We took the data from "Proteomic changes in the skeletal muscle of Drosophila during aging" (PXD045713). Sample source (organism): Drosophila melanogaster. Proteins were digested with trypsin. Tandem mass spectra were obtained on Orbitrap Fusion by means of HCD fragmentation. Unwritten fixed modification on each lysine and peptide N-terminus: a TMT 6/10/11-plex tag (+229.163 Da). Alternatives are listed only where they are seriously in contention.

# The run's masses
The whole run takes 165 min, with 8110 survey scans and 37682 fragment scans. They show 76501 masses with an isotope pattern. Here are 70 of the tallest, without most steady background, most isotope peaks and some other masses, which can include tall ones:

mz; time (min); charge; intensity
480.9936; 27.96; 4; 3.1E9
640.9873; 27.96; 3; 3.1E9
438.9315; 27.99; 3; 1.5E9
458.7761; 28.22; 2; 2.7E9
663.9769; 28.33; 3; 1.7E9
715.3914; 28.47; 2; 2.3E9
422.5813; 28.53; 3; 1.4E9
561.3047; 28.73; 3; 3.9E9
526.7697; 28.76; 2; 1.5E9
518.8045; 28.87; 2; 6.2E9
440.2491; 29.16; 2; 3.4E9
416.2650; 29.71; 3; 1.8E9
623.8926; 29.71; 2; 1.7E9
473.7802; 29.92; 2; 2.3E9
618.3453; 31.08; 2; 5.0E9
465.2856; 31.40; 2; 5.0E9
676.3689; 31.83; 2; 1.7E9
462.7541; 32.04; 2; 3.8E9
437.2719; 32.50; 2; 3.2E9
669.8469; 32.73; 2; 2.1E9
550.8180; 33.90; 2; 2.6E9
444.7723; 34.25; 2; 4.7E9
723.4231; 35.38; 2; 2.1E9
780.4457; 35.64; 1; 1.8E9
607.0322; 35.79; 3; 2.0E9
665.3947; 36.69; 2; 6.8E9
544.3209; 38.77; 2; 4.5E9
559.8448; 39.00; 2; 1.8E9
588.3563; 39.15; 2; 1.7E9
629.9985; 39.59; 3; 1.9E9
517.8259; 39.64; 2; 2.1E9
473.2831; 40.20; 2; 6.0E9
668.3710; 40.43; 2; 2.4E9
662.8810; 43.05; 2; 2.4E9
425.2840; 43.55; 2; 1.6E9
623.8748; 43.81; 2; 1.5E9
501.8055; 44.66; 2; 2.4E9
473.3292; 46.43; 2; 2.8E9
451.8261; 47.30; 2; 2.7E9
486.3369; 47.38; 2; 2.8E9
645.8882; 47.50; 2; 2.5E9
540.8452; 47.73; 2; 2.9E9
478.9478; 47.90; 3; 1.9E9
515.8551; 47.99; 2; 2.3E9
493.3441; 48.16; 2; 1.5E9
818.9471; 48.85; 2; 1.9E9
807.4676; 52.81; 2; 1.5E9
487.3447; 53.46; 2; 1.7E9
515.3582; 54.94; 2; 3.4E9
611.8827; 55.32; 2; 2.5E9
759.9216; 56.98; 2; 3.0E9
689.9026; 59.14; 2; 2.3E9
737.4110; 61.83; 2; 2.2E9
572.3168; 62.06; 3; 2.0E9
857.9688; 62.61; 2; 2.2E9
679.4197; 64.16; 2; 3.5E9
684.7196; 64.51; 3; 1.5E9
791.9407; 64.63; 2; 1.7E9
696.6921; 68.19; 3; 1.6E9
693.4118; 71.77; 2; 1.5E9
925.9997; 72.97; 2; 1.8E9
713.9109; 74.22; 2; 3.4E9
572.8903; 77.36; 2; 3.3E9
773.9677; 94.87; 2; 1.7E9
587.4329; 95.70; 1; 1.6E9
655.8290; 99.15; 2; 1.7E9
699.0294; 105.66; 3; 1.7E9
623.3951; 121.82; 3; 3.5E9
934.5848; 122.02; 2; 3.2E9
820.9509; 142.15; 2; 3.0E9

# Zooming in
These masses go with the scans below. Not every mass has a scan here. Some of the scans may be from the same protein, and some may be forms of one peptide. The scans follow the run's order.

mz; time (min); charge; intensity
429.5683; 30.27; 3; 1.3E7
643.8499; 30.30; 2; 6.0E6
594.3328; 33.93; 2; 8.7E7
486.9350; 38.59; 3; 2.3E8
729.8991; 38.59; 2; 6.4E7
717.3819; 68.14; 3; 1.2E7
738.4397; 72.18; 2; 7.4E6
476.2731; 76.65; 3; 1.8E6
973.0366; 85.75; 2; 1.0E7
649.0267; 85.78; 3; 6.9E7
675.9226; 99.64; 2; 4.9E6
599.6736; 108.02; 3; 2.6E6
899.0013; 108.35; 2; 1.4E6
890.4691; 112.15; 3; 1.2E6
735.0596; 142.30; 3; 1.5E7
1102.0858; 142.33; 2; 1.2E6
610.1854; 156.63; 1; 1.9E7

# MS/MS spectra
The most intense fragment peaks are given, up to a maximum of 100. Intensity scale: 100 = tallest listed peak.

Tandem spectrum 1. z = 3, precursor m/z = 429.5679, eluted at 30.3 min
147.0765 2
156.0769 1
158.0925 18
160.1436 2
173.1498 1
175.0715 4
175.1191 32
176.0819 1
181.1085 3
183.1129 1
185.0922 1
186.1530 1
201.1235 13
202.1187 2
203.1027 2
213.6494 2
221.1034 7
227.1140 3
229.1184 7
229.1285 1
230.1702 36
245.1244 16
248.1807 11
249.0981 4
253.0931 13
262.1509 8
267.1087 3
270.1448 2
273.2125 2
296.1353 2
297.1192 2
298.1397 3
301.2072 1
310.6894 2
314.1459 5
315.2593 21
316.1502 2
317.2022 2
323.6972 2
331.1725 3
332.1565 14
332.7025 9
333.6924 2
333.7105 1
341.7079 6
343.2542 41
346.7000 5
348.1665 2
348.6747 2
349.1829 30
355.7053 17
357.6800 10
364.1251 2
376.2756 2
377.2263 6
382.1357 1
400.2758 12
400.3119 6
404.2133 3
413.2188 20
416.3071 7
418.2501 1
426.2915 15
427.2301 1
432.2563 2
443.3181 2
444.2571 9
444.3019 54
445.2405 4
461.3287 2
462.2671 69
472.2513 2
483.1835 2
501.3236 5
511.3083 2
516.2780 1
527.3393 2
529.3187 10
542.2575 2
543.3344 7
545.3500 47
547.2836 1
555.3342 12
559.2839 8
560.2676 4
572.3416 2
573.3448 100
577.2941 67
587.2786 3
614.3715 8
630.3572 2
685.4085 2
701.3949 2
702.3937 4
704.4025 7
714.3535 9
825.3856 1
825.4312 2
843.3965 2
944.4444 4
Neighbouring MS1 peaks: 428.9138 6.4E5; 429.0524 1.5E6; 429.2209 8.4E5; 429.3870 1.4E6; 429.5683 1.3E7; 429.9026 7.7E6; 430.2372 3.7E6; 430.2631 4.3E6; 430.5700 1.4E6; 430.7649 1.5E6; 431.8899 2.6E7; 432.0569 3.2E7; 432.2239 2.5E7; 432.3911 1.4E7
What it could be:
#1 ITEHDLSSR (0.99)
Interpreted peaks: 573.3448 [b3]; 462.2671 [y4]; 577.2941 [y5]; 444.3019 [b2]; 545.3500 [a3]; 343.2542 [b1]; 230.1702 [intact tag]; 175.1191 [y1]; 349.1829 [y3]; 315.2593 [a1]; 413.2188 [b5++]; 158.0925 [y1-NH3]; 355.7053 [b4++]; 245.1244 [y2-NH3]; 426.2915 [b2-H2O]; 332.1565 [y3-NH3]; 201.1235 [int(LS)]; 253.0931 [int(HD)]; 555.3342 [b3-H2O]; 357.6800 [y6++]; 714.3535 [y6]; 444.2571 [y4-H2O]; 262.1509 [y2]; 559.2839 [y5-H2O]; 229.1184 [int(DL)]; 416.3071 [a2]; 346.7000 [b4-H2O++]; 249.0981 [int(EH-H2O)]; 445.2405 [y4-NH3]; 560.2676 [y5-NH3]; 175.0715 [int(SS)]; 944.4444 [y8]; 331.1725 [y3-H2O]; 267.1087 [int(EH)]; 298.1397 [int(DLS-H2O)]; 404.2133 [b5-H2O++]; 364.1251 [int(EHD-H2O)]; 316.1502 [int(DLS)]; 843.3965 [y7]; 147.0765 [int(SS-CO)]; 483.1835 [int(TEHD)]; 348.6747 [y6-H2O++]; 825.4312 [b5]; 183.1129 [int(LS-H2O)]; 382.1357 [int(EHD)]; 825.3856 [y7-H2O]

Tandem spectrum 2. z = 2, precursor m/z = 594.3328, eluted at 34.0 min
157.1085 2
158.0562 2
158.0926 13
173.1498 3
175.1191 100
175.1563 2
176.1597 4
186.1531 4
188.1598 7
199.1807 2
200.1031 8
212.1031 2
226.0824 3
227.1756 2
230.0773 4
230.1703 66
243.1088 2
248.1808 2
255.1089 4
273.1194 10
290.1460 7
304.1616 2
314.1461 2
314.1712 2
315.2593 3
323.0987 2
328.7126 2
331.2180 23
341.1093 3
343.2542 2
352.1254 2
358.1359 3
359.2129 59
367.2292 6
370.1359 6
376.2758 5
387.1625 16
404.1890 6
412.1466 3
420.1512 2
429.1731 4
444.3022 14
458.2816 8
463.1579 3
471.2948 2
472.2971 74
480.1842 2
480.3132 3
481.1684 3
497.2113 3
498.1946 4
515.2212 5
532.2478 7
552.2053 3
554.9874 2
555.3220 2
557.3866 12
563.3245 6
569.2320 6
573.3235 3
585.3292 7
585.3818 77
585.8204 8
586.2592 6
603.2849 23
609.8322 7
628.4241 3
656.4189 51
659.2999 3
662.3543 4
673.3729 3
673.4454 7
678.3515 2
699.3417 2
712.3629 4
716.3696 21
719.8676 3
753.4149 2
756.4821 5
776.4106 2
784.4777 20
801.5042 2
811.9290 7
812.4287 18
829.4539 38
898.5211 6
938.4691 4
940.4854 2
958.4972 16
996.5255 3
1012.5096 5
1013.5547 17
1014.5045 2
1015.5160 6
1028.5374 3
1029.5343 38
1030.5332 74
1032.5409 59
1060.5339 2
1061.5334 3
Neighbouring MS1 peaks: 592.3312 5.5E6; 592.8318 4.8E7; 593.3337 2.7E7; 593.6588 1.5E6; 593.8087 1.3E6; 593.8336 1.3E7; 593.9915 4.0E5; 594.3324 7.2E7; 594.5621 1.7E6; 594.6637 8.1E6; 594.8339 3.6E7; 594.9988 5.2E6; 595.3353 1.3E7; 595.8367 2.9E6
What it could be:
#1 ELIAQNDR (0.99)
Interpreted peaks: 175.1191 [y1]; 585.3818 [b3]; 472.2971 [b2]; 230.1703 [intact tag]; 359.2129 [b1]; 656.4189 [b4]; 829.4539 [y7]; 331.2180 [a1]; 603.2849 [y5]; 716.3696 [y6]; 784.4777 [b5]; 812.4287 [y7-NH3]; 1013.5547 [b7]; 387.1625 [y3-NH3]; 444.3022 [a2]; 158.0926 [y1-NH3]; 557.3866 [a3]; 273.1194 [y2-NH3]; 585.8204 [precursor-NH3++]; 200.1031 [int(AQ)]; 585.3292 [precursor-H2O++]; 290.1460 [y2]; 532.2478 [y4]; 586.2592 [y5-NH3]; 898.5211 [b6]; 404.1890 [y3]; 756.4821 [a5]; 515.2212 [y4-NH3]; 429.1731 [int(AQND)]; 230.0773 [int(ND)]; 628.4241 [a4]; 996.5255 [b7-NH3]; 358.1359 [int(QND)]; 314.1461 [int(AQN)]; 157.1085 [y1-H2O]; 199.1807 [int(LI-CO)]; 243.1088 [int(QN)]; 227.1756 [int(LI)]; 699.3417 [y6-NH3]

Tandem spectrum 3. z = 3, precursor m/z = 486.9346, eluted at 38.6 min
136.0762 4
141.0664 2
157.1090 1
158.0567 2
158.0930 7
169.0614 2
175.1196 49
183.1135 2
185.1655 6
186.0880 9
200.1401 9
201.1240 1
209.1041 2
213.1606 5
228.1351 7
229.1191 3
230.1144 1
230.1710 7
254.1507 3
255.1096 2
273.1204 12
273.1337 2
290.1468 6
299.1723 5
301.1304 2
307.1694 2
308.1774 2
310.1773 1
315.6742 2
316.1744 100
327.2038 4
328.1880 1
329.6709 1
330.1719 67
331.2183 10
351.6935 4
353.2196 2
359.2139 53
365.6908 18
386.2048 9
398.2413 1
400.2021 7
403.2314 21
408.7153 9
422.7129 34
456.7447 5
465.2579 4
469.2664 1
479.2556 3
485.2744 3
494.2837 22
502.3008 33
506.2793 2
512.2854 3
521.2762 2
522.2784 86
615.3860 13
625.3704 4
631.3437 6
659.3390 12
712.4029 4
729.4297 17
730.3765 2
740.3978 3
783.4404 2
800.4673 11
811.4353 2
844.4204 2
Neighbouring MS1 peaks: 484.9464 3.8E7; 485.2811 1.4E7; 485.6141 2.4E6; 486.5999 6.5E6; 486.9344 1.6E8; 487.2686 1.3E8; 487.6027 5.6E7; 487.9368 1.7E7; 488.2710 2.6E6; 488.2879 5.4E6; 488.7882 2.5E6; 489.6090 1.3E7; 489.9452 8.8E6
What it could be:
#1 EYHANIVLDR (0.99)
Interpreted peaks: 522.2784 [b2]; 330.1719 [b3++]; 359.2139 [b1]; 175.1196 [y1]; 422.7129 [b5++]; 502.3008 [y4]; 494.2837 [a2]; 403.2314 [y3]; 365.6908 [b4++]; 729.4297 [y6]; 615.3860 [y5]; 273.1204 [y2-NH3]; 659.3390 [b3]; 800.4673 [y7]; 331.2183 [a1]; 200.1401 [int(NI-CO)]; 186.0880 [int(AN)]; 386.2048 [y3-NH3]; 230.1710 [intact tag]; 158.0930 [y1-NH3]; 228.1351 [int(NI)]; 631.3437 [a3]; 185.1655 [int(IV-CO)]; 290.1468 [y2]; 299.1723 [int(ANI)]; 213.1606 [int(IV)]; 136.0762 [Imm-Y]; 327.2038 [int(NIV)]; 712.4029 [y6-NH3]; 479.2556 [b6++]; 485.2744 [y4-NH3]; 229.1191 [int(LD)]; 301.1304 [int(YH)]; 273.1337 [int(YH-CO)]; 730.3765 [b4]; 209.1041 [int(HA)]; 844.4204 [b5]; 783.4404 [y7-NH3]; 398.2413 [int(ANIV)]; 328.1880 [int(VLD)]; 469.2664 [y8++]; 201.1240 [int(LD-CO)]; 157.1090 [y1-H2O]

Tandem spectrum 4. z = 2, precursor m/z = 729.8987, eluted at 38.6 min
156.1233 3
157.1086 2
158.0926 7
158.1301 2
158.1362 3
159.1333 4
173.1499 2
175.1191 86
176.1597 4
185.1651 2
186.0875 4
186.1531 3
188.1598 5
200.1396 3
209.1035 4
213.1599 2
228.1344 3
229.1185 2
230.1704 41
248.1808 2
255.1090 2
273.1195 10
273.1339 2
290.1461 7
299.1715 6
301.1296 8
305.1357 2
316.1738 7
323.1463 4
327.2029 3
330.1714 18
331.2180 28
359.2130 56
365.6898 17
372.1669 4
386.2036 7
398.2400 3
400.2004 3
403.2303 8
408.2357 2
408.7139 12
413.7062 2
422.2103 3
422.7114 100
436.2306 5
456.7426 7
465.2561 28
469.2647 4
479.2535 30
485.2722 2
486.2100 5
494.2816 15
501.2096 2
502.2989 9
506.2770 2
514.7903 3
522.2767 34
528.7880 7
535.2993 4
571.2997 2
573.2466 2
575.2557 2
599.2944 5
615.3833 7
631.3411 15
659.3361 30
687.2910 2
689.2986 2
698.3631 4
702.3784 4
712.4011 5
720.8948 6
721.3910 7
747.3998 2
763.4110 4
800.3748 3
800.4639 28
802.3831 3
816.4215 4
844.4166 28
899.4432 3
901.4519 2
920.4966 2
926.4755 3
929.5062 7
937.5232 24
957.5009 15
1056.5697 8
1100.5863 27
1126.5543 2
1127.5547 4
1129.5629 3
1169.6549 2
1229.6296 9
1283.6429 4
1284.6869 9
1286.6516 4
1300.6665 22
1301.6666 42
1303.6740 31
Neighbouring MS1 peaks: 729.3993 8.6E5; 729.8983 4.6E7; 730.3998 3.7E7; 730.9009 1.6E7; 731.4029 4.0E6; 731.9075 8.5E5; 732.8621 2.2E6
The same neutral mass as scan 3, in a different charge state and at about the same time. The peaks in common include that scan's b6++, y1, y2, y3, y4, y5, y7 and y8++.
What it could be:
#1 EYHANIVLDR (0.99)
Interpreted peaks: 422.7114 [b5++]; 175.1191 [y1]; 359.2130 [b1]; 230.1704 [intact tag]; 522.2767 [b2]; 479.2535 [b6++]; 659.3361 [b3]; 800.4639 [y7]; 844.4166 [b5]; 331.2180 [a1]; 1100.5863 [y9]; 937.5232 [y8]; 494.2816 [a2]; 957.5009 [b6]; 631.3411 [a3]; 273.1195 [y2-NH3]; 502.2989 [y4]; 1284.6869 [b9]; 1056.5697 [b7]; 403.2303 [y3]; 301.1296 [int(YH)]; 158.0926 [y1-NH3]; 386.2036 [y3-NH3]; 528.7880 [b7++]; 929.5062 [a6]; 290.1461 [y2]; 615.3833 [y5]; 721.3910 [precursor-NH3++]; 720.8948 [precursor-H2O++]; 299.1715 [int(ANI)]; 712.4011 [y6-NH3]; 436.2306 [int(HANI)]; 486.2100 [int(YHAN)]; 816.4215 [a5]; 209.1035 [int(HA)]; 469.2647 [y8++]; 186.0875 [int(AN)]; 372.1669 [int(YHA)]; 323.1463 [int(HAN)]; 398.2400 [int(ANIV)]; 228.1344 [int(NI)]; 200.1396 [int(NI-CO)]; 327.2029 [int(NIV)]; 273.1339 [int(YH-CO)]; 485.2722 [y4-NH3]; 213.1599 [int(IV)]; 229.1185 [int(LD)]; 185.1651 [int(IV-CO)]; 1169.6549 [b8]; 157.1086 [y1-H2O]; 920.4966 [y8-NH3]; 413.7062 [b5-H2O++]

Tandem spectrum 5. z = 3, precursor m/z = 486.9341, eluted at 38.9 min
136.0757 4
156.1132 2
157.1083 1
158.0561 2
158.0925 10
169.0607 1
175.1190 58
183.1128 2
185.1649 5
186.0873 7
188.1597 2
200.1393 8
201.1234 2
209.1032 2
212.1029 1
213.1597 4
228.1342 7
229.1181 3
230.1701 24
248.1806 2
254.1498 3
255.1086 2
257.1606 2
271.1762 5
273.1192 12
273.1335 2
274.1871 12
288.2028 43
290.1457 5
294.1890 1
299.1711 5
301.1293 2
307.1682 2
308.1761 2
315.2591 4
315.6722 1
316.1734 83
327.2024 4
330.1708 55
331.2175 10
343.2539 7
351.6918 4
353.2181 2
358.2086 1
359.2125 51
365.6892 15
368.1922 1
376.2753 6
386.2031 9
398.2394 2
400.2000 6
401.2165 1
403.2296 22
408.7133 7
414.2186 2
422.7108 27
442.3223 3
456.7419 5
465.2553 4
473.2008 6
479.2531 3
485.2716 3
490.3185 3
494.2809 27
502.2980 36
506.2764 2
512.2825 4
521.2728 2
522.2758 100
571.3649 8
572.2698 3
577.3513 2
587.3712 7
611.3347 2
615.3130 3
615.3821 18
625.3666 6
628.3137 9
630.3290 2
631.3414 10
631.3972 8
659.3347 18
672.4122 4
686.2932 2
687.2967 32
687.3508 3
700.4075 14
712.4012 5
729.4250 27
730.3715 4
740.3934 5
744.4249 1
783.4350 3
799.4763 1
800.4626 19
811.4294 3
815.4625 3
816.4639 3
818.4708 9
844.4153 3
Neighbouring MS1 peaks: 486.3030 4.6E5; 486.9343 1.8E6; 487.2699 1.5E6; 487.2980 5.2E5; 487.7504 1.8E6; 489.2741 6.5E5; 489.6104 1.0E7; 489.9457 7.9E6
Same precursor as scan 3 and at about the same time. The peaks in common include that scan's b6++, y1, y2, y3, y4, y5, y6 and y7.
What it could be:
#1 EYHANIVLDR (0.99)
Interpreted peaks: 522.2758 [b2]; 175.1190 [y1]; 330.1708 [b3++]; 359.2125 [b1]; 502.2980 [y4]; 729.4250 [y6]; 422.7108 [b5++]; 494.2809 [a2]; 230.1701 [intact tag]; 403.2296 [y3]; 800.4626 [y7]; 615.3821 [y5]; 659.3347 [b3]; 365.6892 [b4++]; 273.1192 [y2-NH3]; 631.3414 [a3]; 331.2175 [a1]; 158.0925 [y1-NH3]; 386.2031 [y3-NH3]; 200.1393 [int(NI-CO)]; 186.0873 [int(AN)]; 228.1342 [int(NI)]; 290.1457 [y2]; 185.1649 [int(IV-CO)]; 712.4012 [y6-NH3]; 299.1711 [int(ANI)]; 213.1597 [int(IV)]; 730.3715 [b4]; 136.0757 [Imm-Y]; 327.2024 [int(NIV)]; 229.1181 [int(LD)]; 485.2716 [y4-NH3]; 479.2531 [b6++]; 783.4350 [y7-NH3]; 844.4153 [b5]; 301.1293 [int(YH)]; 273.1335 [int(YH-CO)]; 398.2394 [int(ANIV)]; 209.1032 [int(HA)]; 201.1234 [int(LD-CO)]; 157.1083 [y1-H2O]

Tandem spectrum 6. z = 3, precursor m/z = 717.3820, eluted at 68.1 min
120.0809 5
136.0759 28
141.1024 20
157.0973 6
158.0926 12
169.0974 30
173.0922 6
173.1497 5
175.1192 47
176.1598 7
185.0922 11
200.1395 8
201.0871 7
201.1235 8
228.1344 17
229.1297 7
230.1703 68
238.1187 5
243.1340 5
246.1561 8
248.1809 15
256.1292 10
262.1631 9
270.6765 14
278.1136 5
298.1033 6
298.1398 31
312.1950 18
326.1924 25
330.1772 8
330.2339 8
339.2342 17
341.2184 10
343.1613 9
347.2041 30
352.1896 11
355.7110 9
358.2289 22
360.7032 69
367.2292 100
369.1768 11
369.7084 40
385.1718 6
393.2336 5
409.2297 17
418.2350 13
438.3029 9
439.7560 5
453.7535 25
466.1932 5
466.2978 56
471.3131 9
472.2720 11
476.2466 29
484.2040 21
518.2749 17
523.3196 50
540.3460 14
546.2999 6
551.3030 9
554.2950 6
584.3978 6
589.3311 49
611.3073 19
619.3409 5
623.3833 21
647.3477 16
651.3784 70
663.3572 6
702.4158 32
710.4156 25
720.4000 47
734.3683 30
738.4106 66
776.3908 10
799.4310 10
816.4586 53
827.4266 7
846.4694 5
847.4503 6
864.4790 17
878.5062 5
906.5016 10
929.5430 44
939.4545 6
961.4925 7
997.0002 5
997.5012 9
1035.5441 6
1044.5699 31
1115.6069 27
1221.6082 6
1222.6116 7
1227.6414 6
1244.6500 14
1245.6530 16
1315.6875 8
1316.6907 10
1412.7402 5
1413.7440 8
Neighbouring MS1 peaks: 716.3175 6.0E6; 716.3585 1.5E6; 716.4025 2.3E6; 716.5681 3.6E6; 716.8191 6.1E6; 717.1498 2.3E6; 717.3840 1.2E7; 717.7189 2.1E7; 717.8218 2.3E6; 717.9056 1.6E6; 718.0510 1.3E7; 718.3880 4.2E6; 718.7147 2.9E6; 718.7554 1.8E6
What it could be:
#1 HVGQSPAEADLNLLETAR (0.99)
Interpreted peaks: 367.2292 [b1]; 651.3784 [b4]; 360.7032 [b5-H2O++]; 230.1703 [intact tag]; 738.4106 [b5]; 466.2978 [b2]; 816.4586 [y7]; 523.3196 [b3]; 589.3311 [y5]; 175.1192 [y1]; 720.4000 [b5-H2O]; 929.5430 [y8]; 369.7084 [b5++]; 702.4158 [y6]; 1044.5699 [y9]; 298.1398 [int(PAE)]; 169.0974 [int(PA)]; 347.2041 [y3]; 476.2466 [y4]; 1115.6069 [y10]; 710.4156 [a5]; 326.1924 [b4++]; 453.7535 [b7++]; 484.2040 [int(PAEAD)]; 623.3833 [a4]; 141.1024 [int(PA-CO)]; 611.3073 [b10++]; 339.2342 [a1]; 518.2749 [b8++]; 409.2297 [b6-H2O++]; 228.1344 [int(LN)]; 1245.6530 [y11 M+1]; 1244.6500 [y11]; 418.2350 [b6++]; 158.0926 [y1-NH3]; 369.1768 [int(PAEA)]; 185.0922 [int(SP)]; 1316.6907 [b11-H2O]; 906.5016 [b7]; 256.1292 [int(SPA)]; 799.4310 [y7-NH3]; 341.2184 [int(LNL)]; 438.3029 [a2]; 262.1631 [b3++]; 343.1613 [int(DLN)]; 246.1561 [y2]; 330.1772 [y3-NH3]; 200.1395 [int(LN-CO)]; 1315.6875 [y12]; 1413.7440 [y13 M+1]; 1222.6116 [b10 M+1]; 229.1297 [y2-NH3]; 201.0871 [int(AE)]; 173.0922 [int(TA)]; 1221.6082 [b10]; 385.1718 [int(SPAE)]; 157.0973 [int(VG)]; 1035.5441 [b8]; 238.1187 [int(SPA-H2O)]; 878.5062 [a7]; 1412.7402 [y13]; 243.1340 [int(LE)]

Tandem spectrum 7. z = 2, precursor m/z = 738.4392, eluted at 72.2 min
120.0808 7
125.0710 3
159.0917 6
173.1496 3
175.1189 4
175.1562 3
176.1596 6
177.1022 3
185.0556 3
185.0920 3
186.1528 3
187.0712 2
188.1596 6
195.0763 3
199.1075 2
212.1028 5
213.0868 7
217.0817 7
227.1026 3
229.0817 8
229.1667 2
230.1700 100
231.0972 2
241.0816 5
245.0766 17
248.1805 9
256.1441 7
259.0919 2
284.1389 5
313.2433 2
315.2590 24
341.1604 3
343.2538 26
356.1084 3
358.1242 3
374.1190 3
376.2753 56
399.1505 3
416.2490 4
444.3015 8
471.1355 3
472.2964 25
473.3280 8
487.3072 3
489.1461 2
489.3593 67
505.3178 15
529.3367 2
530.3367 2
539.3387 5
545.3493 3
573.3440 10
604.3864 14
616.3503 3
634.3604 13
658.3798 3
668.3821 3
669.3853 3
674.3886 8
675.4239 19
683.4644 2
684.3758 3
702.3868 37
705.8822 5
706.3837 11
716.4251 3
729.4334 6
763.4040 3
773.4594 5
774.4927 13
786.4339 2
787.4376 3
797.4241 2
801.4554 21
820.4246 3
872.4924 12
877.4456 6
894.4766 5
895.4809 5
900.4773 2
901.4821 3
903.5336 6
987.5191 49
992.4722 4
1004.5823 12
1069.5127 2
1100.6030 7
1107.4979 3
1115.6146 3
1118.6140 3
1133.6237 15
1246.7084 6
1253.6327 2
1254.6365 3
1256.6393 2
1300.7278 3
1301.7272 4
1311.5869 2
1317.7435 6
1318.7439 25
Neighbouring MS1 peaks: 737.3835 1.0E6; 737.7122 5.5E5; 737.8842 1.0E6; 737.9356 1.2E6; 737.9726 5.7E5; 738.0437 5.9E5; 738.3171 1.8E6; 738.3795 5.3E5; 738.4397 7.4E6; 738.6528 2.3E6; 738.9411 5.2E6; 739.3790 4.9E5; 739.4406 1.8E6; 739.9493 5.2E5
What it could be:
#1 IETEVADLK (0.99)
Interpreted peaks: 230.1700 [intact tag]; 489.3593 [y2]; 376.2753 [y1]; 987.5191 [b7]; 702.3868 [b4]; 343.2538 [b1]; 472.2964 [b2]; 315.2590 [a1]; 801.4554 [b5]; 675.4239 [y4]; 1133.6237 [y8]; 604.3864 [y3]; 774.4927 [y5]; 872.4924 [b6]; 1004.5823 [y7]; 573.3440 [b3]; 444.3015 [a2]; 674.3886 [a4]; 1100.6030 [b8]; 213.0868 [int(ET-H2O)]; 903.5336 [y6]; 729.4334 [precursor-H2O++]; 773.4594 [a5]; 545.3493 [a3]; 684.3758 [b4-H2O]; 1115.6146 [y8-H2O]; 231.0972 [int(ET)]; 187.0712 [int(AD)]

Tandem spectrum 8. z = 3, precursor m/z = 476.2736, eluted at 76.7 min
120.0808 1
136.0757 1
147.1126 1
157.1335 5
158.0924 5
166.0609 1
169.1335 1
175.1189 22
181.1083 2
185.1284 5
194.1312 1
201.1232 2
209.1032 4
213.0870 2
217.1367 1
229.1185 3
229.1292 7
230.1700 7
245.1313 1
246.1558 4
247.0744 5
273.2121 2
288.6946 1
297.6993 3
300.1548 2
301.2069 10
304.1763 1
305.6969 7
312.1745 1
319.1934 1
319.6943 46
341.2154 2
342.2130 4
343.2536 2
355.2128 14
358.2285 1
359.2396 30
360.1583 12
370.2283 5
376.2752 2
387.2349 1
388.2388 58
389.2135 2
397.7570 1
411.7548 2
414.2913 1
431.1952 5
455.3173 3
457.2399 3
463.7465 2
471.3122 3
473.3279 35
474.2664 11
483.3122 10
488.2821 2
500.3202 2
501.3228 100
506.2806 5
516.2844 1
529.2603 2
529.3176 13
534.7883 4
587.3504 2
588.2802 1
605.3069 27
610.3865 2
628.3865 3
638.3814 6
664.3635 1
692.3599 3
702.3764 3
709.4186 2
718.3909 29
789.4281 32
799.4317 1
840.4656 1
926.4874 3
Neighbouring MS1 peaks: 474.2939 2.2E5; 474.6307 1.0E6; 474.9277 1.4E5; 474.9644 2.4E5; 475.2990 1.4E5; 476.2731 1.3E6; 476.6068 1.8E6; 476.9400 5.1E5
What it could be:
#1 ASIHALMDLAR (0.99)
Interpreted peaks: 501.3228 [b3]; 388.2388 [b2]; 319.6943 [b4++]; 473.3279 [a3]; 789.4281 [y7]; 359.2396 [y3]; 718.3909 [y6]; 605.3069 [y5]; 175.1189 [y1]; 355.2128 [b5++]; 360.1583 [int(LMD)]; 474.2664 [y4]; 301.2069 [b1]; 483.3122 [b3-H2O]; 229.1292 [y2-NH3]; 230.1700 [intact tag]; 638.3814 [b4]; 158.0924 [y1-NH3]; 185.1284 [int(AL)]; 431.1952 [int(ALMD)]; 247.0744 [int(MD)]; 157.1335 [int(AL-CO)]; 370.2283 [b2-H2O]; 342.2130 [y3-NH3]; 209.1032 [int(HA)]; 534.7883 [b8++]; 246.1558 [y2]; 457.2399 [y4-NH3]; 926.4874 [y8]; 229.1185 [int(DL)]; 411.7548 [b6++]; 273.2121 [a1]; 610.3865 [a4]; 181.1083 [int(HA-CO)]; 300.1548 [int(DLA)]; 463.7465 [y8++]; 709.4186 [b5]; 201.1232 [int(SI)]; 588.2802 [y5-NH3]; 245.1313 [int(LM)]; 217.1367 [int(LM-CO)]

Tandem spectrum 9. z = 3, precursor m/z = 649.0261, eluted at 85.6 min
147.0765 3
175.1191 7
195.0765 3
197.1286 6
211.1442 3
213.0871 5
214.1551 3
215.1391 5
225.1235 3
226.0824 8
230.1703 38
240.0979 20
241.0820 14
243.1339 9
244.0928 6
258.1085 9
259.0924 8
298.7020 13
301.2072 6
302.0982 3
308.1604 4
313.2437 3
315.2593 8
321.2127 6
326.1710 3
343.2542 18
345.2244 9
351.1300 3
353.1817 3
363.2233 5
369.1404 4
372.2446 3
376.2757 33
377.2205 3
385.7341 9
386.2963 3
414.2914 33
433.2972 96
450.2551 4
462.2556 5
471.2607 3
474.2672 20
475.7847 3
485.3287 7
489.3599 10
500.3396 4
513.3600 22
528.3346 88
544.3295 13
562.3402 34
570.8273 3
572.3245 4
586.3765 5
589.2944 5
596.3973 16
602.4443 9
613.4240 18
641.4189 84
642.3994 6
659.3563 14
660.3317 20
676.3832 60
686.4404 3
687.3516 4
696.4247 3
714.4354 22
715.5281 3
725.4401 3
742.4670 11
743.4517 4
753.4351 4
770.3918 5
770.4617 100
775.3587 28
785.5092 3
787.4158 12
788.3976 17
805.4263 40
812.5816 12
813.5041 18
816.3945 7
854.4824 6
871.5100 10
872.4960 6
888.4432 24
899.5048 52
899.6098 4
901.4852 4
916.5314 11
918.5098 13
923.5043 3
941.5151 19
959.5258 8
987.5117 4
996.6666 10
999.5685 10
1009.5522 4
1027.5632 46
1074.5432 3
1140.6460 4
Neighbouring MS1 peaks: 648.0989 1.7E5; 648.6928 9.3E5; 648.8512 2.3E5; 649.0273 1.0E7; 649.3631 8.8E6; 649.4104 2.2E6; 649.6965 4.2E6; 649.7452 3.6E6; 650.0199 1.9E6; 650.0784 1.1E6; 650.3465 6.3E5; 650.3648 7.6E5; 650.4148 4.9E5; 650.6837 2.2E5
What it could be:
#1 IANLEEQLENEGK (0.99)
Interpreted peaks: 770.4617 [b5]; 433.2972 [y2]; 528.3346 [b3]; 641.4189 [b4]; 676.3832 [y4]; 899.5048 [b6]; 1027.5632 [b7]; 805.4263 [y5]; 230.1703 [intact tag]; 562.3402 [y3]; 376.2757 [y1]; 414.2914 [b2]; 240.0979 [int(EQ-H2O)]; 613.4240 [a4]; 343.2542 [b1]; 788.3976 [y5-NH3]; 241.0820 [int(EE-H2O)]; 659.3563 [y4-NH3]; 918.5098 [y6]; 544.3295 [y3-H2O]; 787.4158 [y5-H2O]; 742.4670 [a5]; 871.5100 [a6]; 999.5685 [a7]; 243.1339 [int(LE)]; 258.1085 [int(EQ)]; 259.0924 [int(EE)]; 226.0824 [int(EN-H2O)]; 315.2593 [a1]; 244.0928 [int(EN)]; 215.1391 [int(LE-CO)]; 500.3396 [a3]; 753.4351 [b5-NH3]; 1009.5522 [b7-H2O]; 901.4852 [y6-NH3]; 1140.6460 [b8]; 386.2963 [a2]; 225.1235 [int(LE-H2O)]

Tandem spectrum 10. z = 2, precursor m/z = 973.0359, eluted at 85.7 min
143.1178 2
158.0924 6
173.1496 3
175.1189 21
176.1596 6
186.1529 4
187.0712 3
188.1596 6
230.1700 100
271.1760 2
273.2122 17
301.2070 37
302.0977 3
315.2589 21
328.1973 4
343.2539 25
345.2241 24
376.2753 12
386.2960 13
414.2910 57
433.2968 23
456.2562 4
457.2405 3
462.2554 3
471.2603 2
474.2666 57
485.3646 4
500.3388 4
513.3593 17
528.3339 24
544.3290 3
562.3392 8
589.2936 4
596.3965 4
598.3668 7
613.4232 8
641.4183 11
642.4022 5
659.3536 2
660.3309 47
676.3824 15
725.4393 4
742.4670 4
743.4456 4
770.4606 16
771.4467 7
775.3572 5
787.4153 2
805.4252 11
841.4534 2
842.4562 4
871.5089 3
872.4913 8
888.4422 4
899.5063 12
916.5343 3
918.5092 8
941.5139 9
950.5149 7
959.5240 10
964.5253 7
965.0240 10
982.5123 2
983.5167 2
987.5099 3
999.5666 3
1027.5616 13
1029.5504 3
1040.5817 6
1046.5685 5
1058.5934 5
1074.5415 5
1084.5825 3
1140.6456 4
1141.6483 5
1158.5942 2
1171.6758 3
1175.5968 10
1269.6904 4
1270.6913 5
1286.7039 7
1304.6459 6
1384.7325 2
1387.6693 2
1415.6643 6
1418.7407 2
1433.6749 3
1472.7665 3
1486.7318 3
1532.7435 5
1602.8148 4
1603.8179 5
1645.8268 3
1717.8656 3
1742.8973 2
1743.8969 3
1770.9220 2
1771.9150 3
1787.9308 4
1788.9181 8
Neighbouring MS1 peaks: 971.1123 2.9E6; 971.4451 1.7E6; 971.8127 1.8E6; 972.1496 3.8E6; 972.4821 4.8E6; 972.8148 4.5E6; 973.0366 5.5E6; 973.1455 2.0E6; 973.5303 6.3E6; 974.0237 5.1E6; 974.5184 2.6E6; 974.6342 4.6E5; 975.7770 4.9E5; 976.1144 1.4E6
The same neutral mass as scan 9, at another charge and at about the same time. Shared peaks include scan 9's b7, b8, y1, y2, y3, y4, y5 and y6.
What it could be:
#1 IANLEEQLENEGK (0.99)
Interpreted peaks: 230.1700 [intact tag]; 414.2910 [b2]; 343.2539 [b1]; 528.3339 [b3]; 433.2968 [y2]; 315.2589 [a1]; 770.4606 [b5]; 676.3824 [y4]; 386.2960 [a2]; 1027.5616 [b7]; 376.2753 [y1]; 899.5063 [b6]; 805.4252 [y5]; 641.4183 [b4]; 965.0240 [precursor-NH3++ M+1]; 613.4232 [a4]; 562.3392 [y3]; 918.5092 [y6]; 964.5253 [precursor-NH3++]; 1304.6459 [y9]; 1046.5685 [y7]; 1270.6913 [b9 M+1]; 1141.6483 [b8 M+1]; 1603.8179 [y12 M+1]; 1140.6456 [b8]; 1269.6904 [b9]; 1602.8148 [y12]; 500.3388 [a3]; 742.4670 [a5]; 871.5089 [a6]; 999.5666 [a7]; 1029.5504 [y7-NH3]; 544.3290 [y3-H2O]; 787.4153 [y5-H2O]; 659.3536 [y4-NH3]

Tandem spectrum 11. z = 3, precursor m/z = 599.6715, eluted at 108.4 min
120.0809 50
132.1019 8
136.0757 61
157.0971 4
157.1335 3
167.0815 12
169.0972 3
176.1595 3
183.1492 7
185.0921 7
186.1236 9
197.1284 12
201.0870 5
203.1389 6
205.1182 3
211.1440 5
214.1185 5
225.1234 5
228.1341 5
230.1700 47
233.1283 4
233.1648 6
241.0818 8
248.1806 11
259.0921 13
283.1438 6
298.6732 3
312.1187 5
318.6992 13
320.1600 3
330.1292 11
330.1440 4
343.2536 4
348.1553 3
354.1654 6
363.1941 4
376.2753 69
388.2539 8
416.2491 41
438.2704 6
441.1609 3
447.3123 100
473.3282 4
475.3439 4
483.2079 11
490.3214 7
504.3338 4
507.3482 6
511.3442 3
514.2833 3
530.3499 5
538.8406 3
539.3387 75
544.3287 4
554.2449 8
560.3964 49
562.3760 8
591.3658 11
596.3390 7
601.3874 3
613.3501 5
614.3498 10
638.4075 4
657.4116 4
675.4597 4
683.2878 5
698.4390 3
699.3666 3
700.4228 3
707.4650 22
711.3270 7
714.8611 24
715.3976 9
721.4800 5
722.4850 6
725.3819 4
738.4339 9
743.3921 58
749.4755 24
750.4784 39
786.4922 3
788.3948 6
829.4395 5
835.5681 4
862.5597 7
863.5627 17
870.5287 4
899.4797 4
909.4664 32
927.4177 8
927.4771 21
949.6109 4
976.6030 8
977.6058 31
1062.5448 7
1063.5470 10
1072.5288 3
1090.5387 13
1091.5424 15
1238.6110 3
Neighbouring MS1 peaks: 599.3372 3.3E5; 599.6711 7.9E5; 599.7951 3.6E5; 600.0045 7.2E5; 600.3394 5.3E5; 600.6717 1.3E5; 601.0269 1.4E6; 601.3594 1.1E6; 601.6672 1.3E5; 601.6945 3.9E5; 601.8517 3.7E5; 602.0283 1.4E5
What it could be:
#1 WPTEPSYFLAK (0.99)
Interpreted peaks: 447.3123 [y2]; 376.2753 [y1]; 136.0757 [Imm-Y]; 743.3921 [b4]; 120.0809 [Imm-F]; 560.3964 [y3]; 230.1700 [intact tag]; 416.2491 [b1]; 909.4664 [b6-H2O]; 707.4650 [y4]; 927.4771 [b6]; 1091.5424 [b7 M+1]; 1090.5387 [b7]; 167.0815 [int(PS-H2O)]; 614.3498 [b3]; 715.3976 [a4]; 388.2539 [a1]; 1062.5448 [a7]; 596.3390 [b3-H2O]; 185.0921 [int(PS)]; 899.4797 [a6]; 870.5287 [y5]; 725.3819 [b4-H2O]; 330.1440 [int(PSY-H2O)]; 157.0971 [int(PS-CO)]; 348.1553 [int(PSY)]; 1072.5288 [b7-H2O]

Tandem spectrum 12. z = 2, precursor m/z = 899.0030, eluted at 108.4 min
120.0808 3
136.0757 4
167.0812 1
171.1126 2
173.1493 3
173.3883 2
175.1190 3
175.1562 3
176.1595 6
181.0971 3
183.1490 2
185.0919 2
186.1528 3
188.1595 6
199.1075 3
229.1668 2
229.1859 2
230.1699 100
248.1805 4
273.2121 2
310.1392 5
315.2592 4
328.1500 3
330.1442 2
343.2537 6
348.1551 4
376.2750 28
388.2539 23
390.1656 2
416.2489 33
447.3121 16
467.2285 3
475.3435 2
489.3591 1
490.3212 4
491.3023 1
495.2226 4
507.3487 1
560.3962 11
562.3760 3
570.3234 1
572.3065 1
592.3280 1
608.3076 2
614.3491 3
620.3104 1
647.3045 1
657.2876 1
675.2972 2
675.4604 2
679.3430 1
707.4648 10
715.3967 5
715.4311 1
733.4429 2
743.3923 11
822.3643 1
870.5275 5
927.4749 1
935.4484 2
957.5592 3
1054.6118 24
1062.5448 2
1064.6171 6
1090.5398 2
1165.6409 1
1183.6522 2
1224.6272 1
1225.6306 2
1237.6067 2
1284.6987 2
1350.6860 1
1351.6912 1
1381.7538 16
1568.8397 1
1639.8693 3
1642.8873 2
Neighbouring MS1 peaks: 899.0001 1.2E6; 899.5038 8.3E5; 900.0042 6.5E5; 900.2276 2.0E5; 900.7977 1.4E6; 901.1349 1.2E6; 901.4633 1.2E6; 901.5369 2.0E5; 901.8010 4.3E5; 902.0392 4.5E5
The same neutral mass as scan 11, at another charge and at about the same time. Shared peaks include scan 11's b4, b6, b7, y1, y2, y3, y4 and y5.
What it could be:
#1 WPTEPSYFLAK (0.99)
Interpreted peaks: 230.1699 [intact tag]; 416.2489 [b1]; 376.2750 [y1]; 1054.6118 [y7]; 388.2539 [a1]; 1381.7538 [y10]; 447.3121 [y2]; 743.3923 [b4]; 560.3962 [y3]; 707.4648 [y4]; 870.5275 [y5]; 715.3967 [a4]; 310.1392 [int(PTE-H2O)]; 495.2226 [int(PSYF)]; 348.1551 [int(PSY)]; 136.0757 [Imm-Y]; 181.0971 [int(PT-H2O)]; 614.3491 [b3]; 120.0808 [Imm-F]; 328.1500 [int(PTE)]; 957.5592 [y6]; 199.1075 [int(PT)]; 1062.5448 [a7]; 675.2972 [int(PTEPSY)]; 1284.6987 [y9]; 330.1442 [int(PSY-H2O)]; 1183.6522 [y8]; 1090.5398 [b7]; 1237.6067 [b8]; 608.3076 [int(PSYFL)]; 171.1126 [int(PT-CO)]; 185.0919 [int(PS)]; 679.3430 [int(PSYFLA)]; 1351.6912 [b9 M+1]; 1350.6860 [b9]; 1165.6409 [y8-H2O]; 592.3280 [y8++]; 167.0812 [int(PS-H2O)]; 927.4749 [b6]

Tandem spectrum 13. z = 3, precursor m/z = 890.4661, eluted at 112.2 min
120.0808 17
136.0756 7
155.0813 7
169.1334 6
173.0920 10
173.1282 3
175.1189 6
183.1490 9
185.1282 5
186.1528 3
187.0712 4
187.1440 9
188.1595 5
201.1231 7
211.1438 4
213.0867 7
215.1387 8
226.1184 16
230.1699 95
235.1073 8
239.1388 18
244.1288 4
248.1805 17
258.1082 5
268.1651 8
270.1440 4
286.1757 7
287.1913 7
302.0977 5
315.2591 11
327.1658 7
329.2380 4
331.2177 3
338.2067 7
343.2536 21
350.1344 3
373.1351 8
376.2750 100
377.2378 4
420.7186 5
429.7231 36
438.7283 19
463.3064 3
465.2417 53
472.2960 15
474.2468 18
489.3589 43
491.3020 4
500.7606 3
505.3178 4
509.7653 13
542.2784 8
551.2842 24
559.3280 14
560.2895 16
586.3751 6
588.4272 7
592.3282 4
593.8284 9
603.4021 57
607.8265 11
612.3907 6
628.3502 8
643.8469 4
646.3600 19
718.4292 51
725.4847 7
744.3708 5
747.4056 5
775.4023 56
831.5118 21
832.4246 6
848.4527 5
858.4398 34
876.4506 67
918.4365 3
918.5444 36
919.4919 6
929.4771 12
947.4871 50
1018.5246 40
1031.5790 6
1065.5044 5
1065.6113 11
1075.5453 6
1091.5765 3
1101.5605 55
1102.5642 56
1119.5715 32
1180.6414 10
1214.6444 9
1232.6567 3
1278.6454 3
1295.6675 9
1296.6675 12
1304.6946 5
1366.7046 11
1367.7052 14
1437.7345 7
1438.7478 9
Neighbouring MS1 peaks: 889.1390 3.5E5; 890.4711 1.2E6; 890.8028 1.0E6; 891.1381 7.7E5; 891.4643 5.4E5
What it could be:
#1 IESSETAATIAADDFSLDNLK (0.99)
Interpreted peaks: 376.2750 [y1]; 230.1699 [intact tag]; 876.4506 [b6]; 603.4021 [y3]; 775.4023 [b5]; 1102.5642 [b9-H2O M+1]; 1101.5605 [b9-H2O]; 718.4292 [y4]; 947.4871 [b7]; 489.3589 [y2]; 1018.5246 [b8]; 918.5444 [y6]; 858.4398 [b6-H2O]; 1119.5715 [b9]; 343.2536 [b1]; 831.5118 [y5]; 646.3600 [b4]; 120.0808 [Imm-F]; 226.1184 [int(TAA-H2O)]; 472.2960 [b2]; 1367.7052 [y10 M+1]; 559.3280 [b3]; 929.4771 [b7-H2O]; 1296.6675 [y9 M+1]; 1366.7046 [y10]; 1065.6113 [y7]; 315.2591 [a1]; 173.0920 [int(TA)]; 1180.6414 [y8]; 187.1440 [int(TI-CO)]; 1438.7478 [y11 M+1]; 1295.6675 [y9]; 1214.6444 [b10-H2O]; 215.1387 [int(TI)]; 628.3502 [b4-H2O]; 268.1651 [int(ATI-H2O)]; 373.1351 [int(AADD)]; 235.1073 [int(FS)]; 286.1757 [int(ATI)]; 1437.7345 [y11]; 155.0813 [int(TA-H2O)]; 201.1231 [int(SL)]; 919.4919 [a7]; 586.3751 [y3-NH3]; 302.0977 [int(ADD)]; 258.1082 [int(AAD)]; 747.4056 [a5]; 848.4527 [a6]; 185.1282 [int(IA)]; 244.1288 [int(TAA)]; 187.0712 [int(AD)]; 1091.5765 [a9]; 173.1282 [int(SL-CO)]; 1232.6567 [b10]; 1278.6454 [y9-NH3]; 350.1344 [int(DFS)]

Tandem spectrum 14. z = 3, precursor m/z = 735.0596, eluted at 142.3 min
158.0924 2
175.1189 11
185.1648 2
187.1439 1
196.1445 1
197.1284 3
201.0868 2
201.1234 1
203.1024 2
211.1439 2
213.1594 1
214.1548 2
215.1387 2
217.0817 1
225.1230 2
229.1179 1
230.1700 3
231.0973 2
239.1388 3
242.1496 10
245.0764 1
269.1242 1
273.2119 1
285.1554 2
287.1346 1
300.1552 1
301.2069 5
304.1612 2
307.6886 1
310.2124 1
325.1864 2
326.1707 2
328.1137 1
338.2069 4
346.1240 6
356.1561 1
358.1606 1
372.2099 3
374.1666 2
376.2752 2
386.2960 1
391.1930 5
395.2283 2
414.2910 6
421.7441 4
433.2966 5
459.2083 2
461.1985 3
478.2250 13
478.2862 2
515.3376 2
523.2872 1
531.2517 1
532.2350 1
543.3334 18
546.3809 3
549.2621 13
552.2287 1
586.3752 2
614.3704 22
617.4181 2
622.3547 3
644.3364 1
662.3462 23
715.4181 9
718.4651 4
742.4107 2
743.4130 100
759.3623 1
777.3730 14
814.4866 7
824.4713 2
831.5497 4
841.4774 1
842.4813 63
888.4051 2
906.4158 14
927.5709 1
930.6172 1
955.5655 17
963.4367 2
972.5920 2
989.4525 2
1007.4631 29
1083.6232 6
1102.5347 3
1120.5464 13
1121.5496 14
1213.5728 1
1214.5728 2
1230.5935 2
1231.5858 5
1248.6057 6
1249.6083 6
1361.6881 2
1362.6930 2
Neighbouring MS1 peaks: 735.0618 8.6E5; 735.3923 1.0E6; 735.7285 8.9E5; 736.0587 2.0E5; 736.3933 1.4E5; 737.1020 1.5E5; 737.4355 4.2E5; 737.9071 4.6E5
What it could be:
#1 ALEAEVLQLTEDLASSER (0.99)
Interpreted peaks: 743.4130 [b5]; 842.4813 [b6]; 1007.4631 [y9]; 662.3462 [y6]; 614.3704 [b4]; 543.3334 [b3]; 955.5655 [b7]; 777.3730 [y7]; 1121.5496 [y10 M+1]; 906.4158 [y8]; 1120.5464 [y10]; 549.2621 [y5]; 478.2250 [y4]; 175.1189 [y1]; 242.1496 [int(LQ)]; 715.4181 [a5]; 814.4866 [a6]; 1083.6232 [b8]; 414.2910 [b2]; 346.1240 [int(TED)]; 1249.6083 [y11 M+1]; 1248.6057 [y11]; 391.1930 [y3]; 1231.5858 [y11-NH3]; 301.2069 [b1]; 230.1700 [intact tag]; 197.1284 [int(LT-H2O)]; 1102.5347 [y10-H2O]; 461.1985 [y4-NH3]; 459.2083 [int(LTED)]; 214.1548 [int(LQ-CO)]; 888.4051 [y8-H2O]; 989.4525 [y9-H2O]; 201.0868 [int(EA)]; 374.1666 [y3-NH3]; 304.1612 [y2]; 1230.5935 [y11-H2O]; 158.0924 [y1-NH3]; 203.1024 [int(TE-CO)]; 231.0973 [int(TE)]; 1362.6930 [y12 M+1]; 215.1387 [int(LT)]; 185.1648 [int(VL-CO)]; 1361.6881 [y12]; 515.3376 [a3]; 586.3752 [a4]; 824.4713 [b6-H2O]; 213.1594 [int(VL)]; 229.1179 [int(EV)]; 287.1346 [y2-NH3]; 531.2517 [y5-H2O]; 245.0764 [int(ED)]; 273.2119 [a1]; 217.0817 [int(SE)]; 532.2350 [y5-NH3]; 328.1137 [int(TED-H2O)]; 644.3364 [y6-H2O]; 759.3623 [y7-H2O]; 201.1234 [int(EV-CO)]; 386.2960 [a2]; 358.1606 [int(EDL)]; 927.5709 [a7]; 300.1552 [int(AEV)]; 187.1439 [int(LT-CO)]

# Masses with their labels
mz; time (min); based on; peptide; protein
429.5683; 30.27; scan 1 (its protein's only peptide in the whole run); ITEHDLSSR; mIF3 (rests on one peptide)
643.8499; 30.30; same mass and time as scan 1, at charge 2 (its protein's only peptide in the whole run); ITEHDLSSR; mIF3 (rests on one peptide)
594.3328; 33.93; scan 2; ELIAQNDR; zip
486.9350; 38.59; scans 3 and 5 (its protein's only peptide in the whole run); EYHANIVLDR; Gabat (rests on one peptide)
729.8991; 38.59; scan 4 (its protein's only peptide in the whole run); EYHANIVLDR; Gabat (rests on one peptide)
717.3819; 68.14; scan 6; HVGQSPAEADLNLLETAR; Cdep
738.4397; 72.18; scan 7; IETEVADLK; zip
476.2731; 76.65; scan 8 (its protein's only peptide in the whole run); ASIHALMDLAR; unc-45 (rests on one peptide)
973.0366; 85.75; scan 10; IANLEEQLENEGK; zip
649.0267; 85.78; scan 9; IANLEEQLENEGK; zip
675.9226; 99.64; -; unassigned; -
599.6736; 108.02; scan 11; WPTEPSYFLAK; Cdep
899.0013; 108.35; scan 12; WPTEPSYFLAK; Cdep
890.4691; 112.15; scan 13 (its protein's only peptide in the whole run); IESSETAATIAADDFSLDNLK; stwl (rests on one peptide)
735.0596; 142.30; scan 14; ALEAEVLQLTEDLASSER; zip
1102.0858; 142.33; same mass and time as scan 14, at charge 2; ALEAEVLQLTEDLASSER; zip
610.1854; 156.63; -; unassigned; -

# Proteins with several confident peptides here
- Scans 2, 7, 9, 10 and 14: 4 peptides of Myosin heavy chain, non-muscle (zip, Q99323). These scans cover residues 1144-1152, 1494-1501, 1768-1785 and 1907-1919 of its 2057 residues.
- Scans 6, 11 and 12: 2 peptides of FERM, ARHGEF and pleckstrin domain-containing protein 1 (Cdep, Q2M1E6). These scans cover residues 237-254 and 653-663 of its 1167 residues.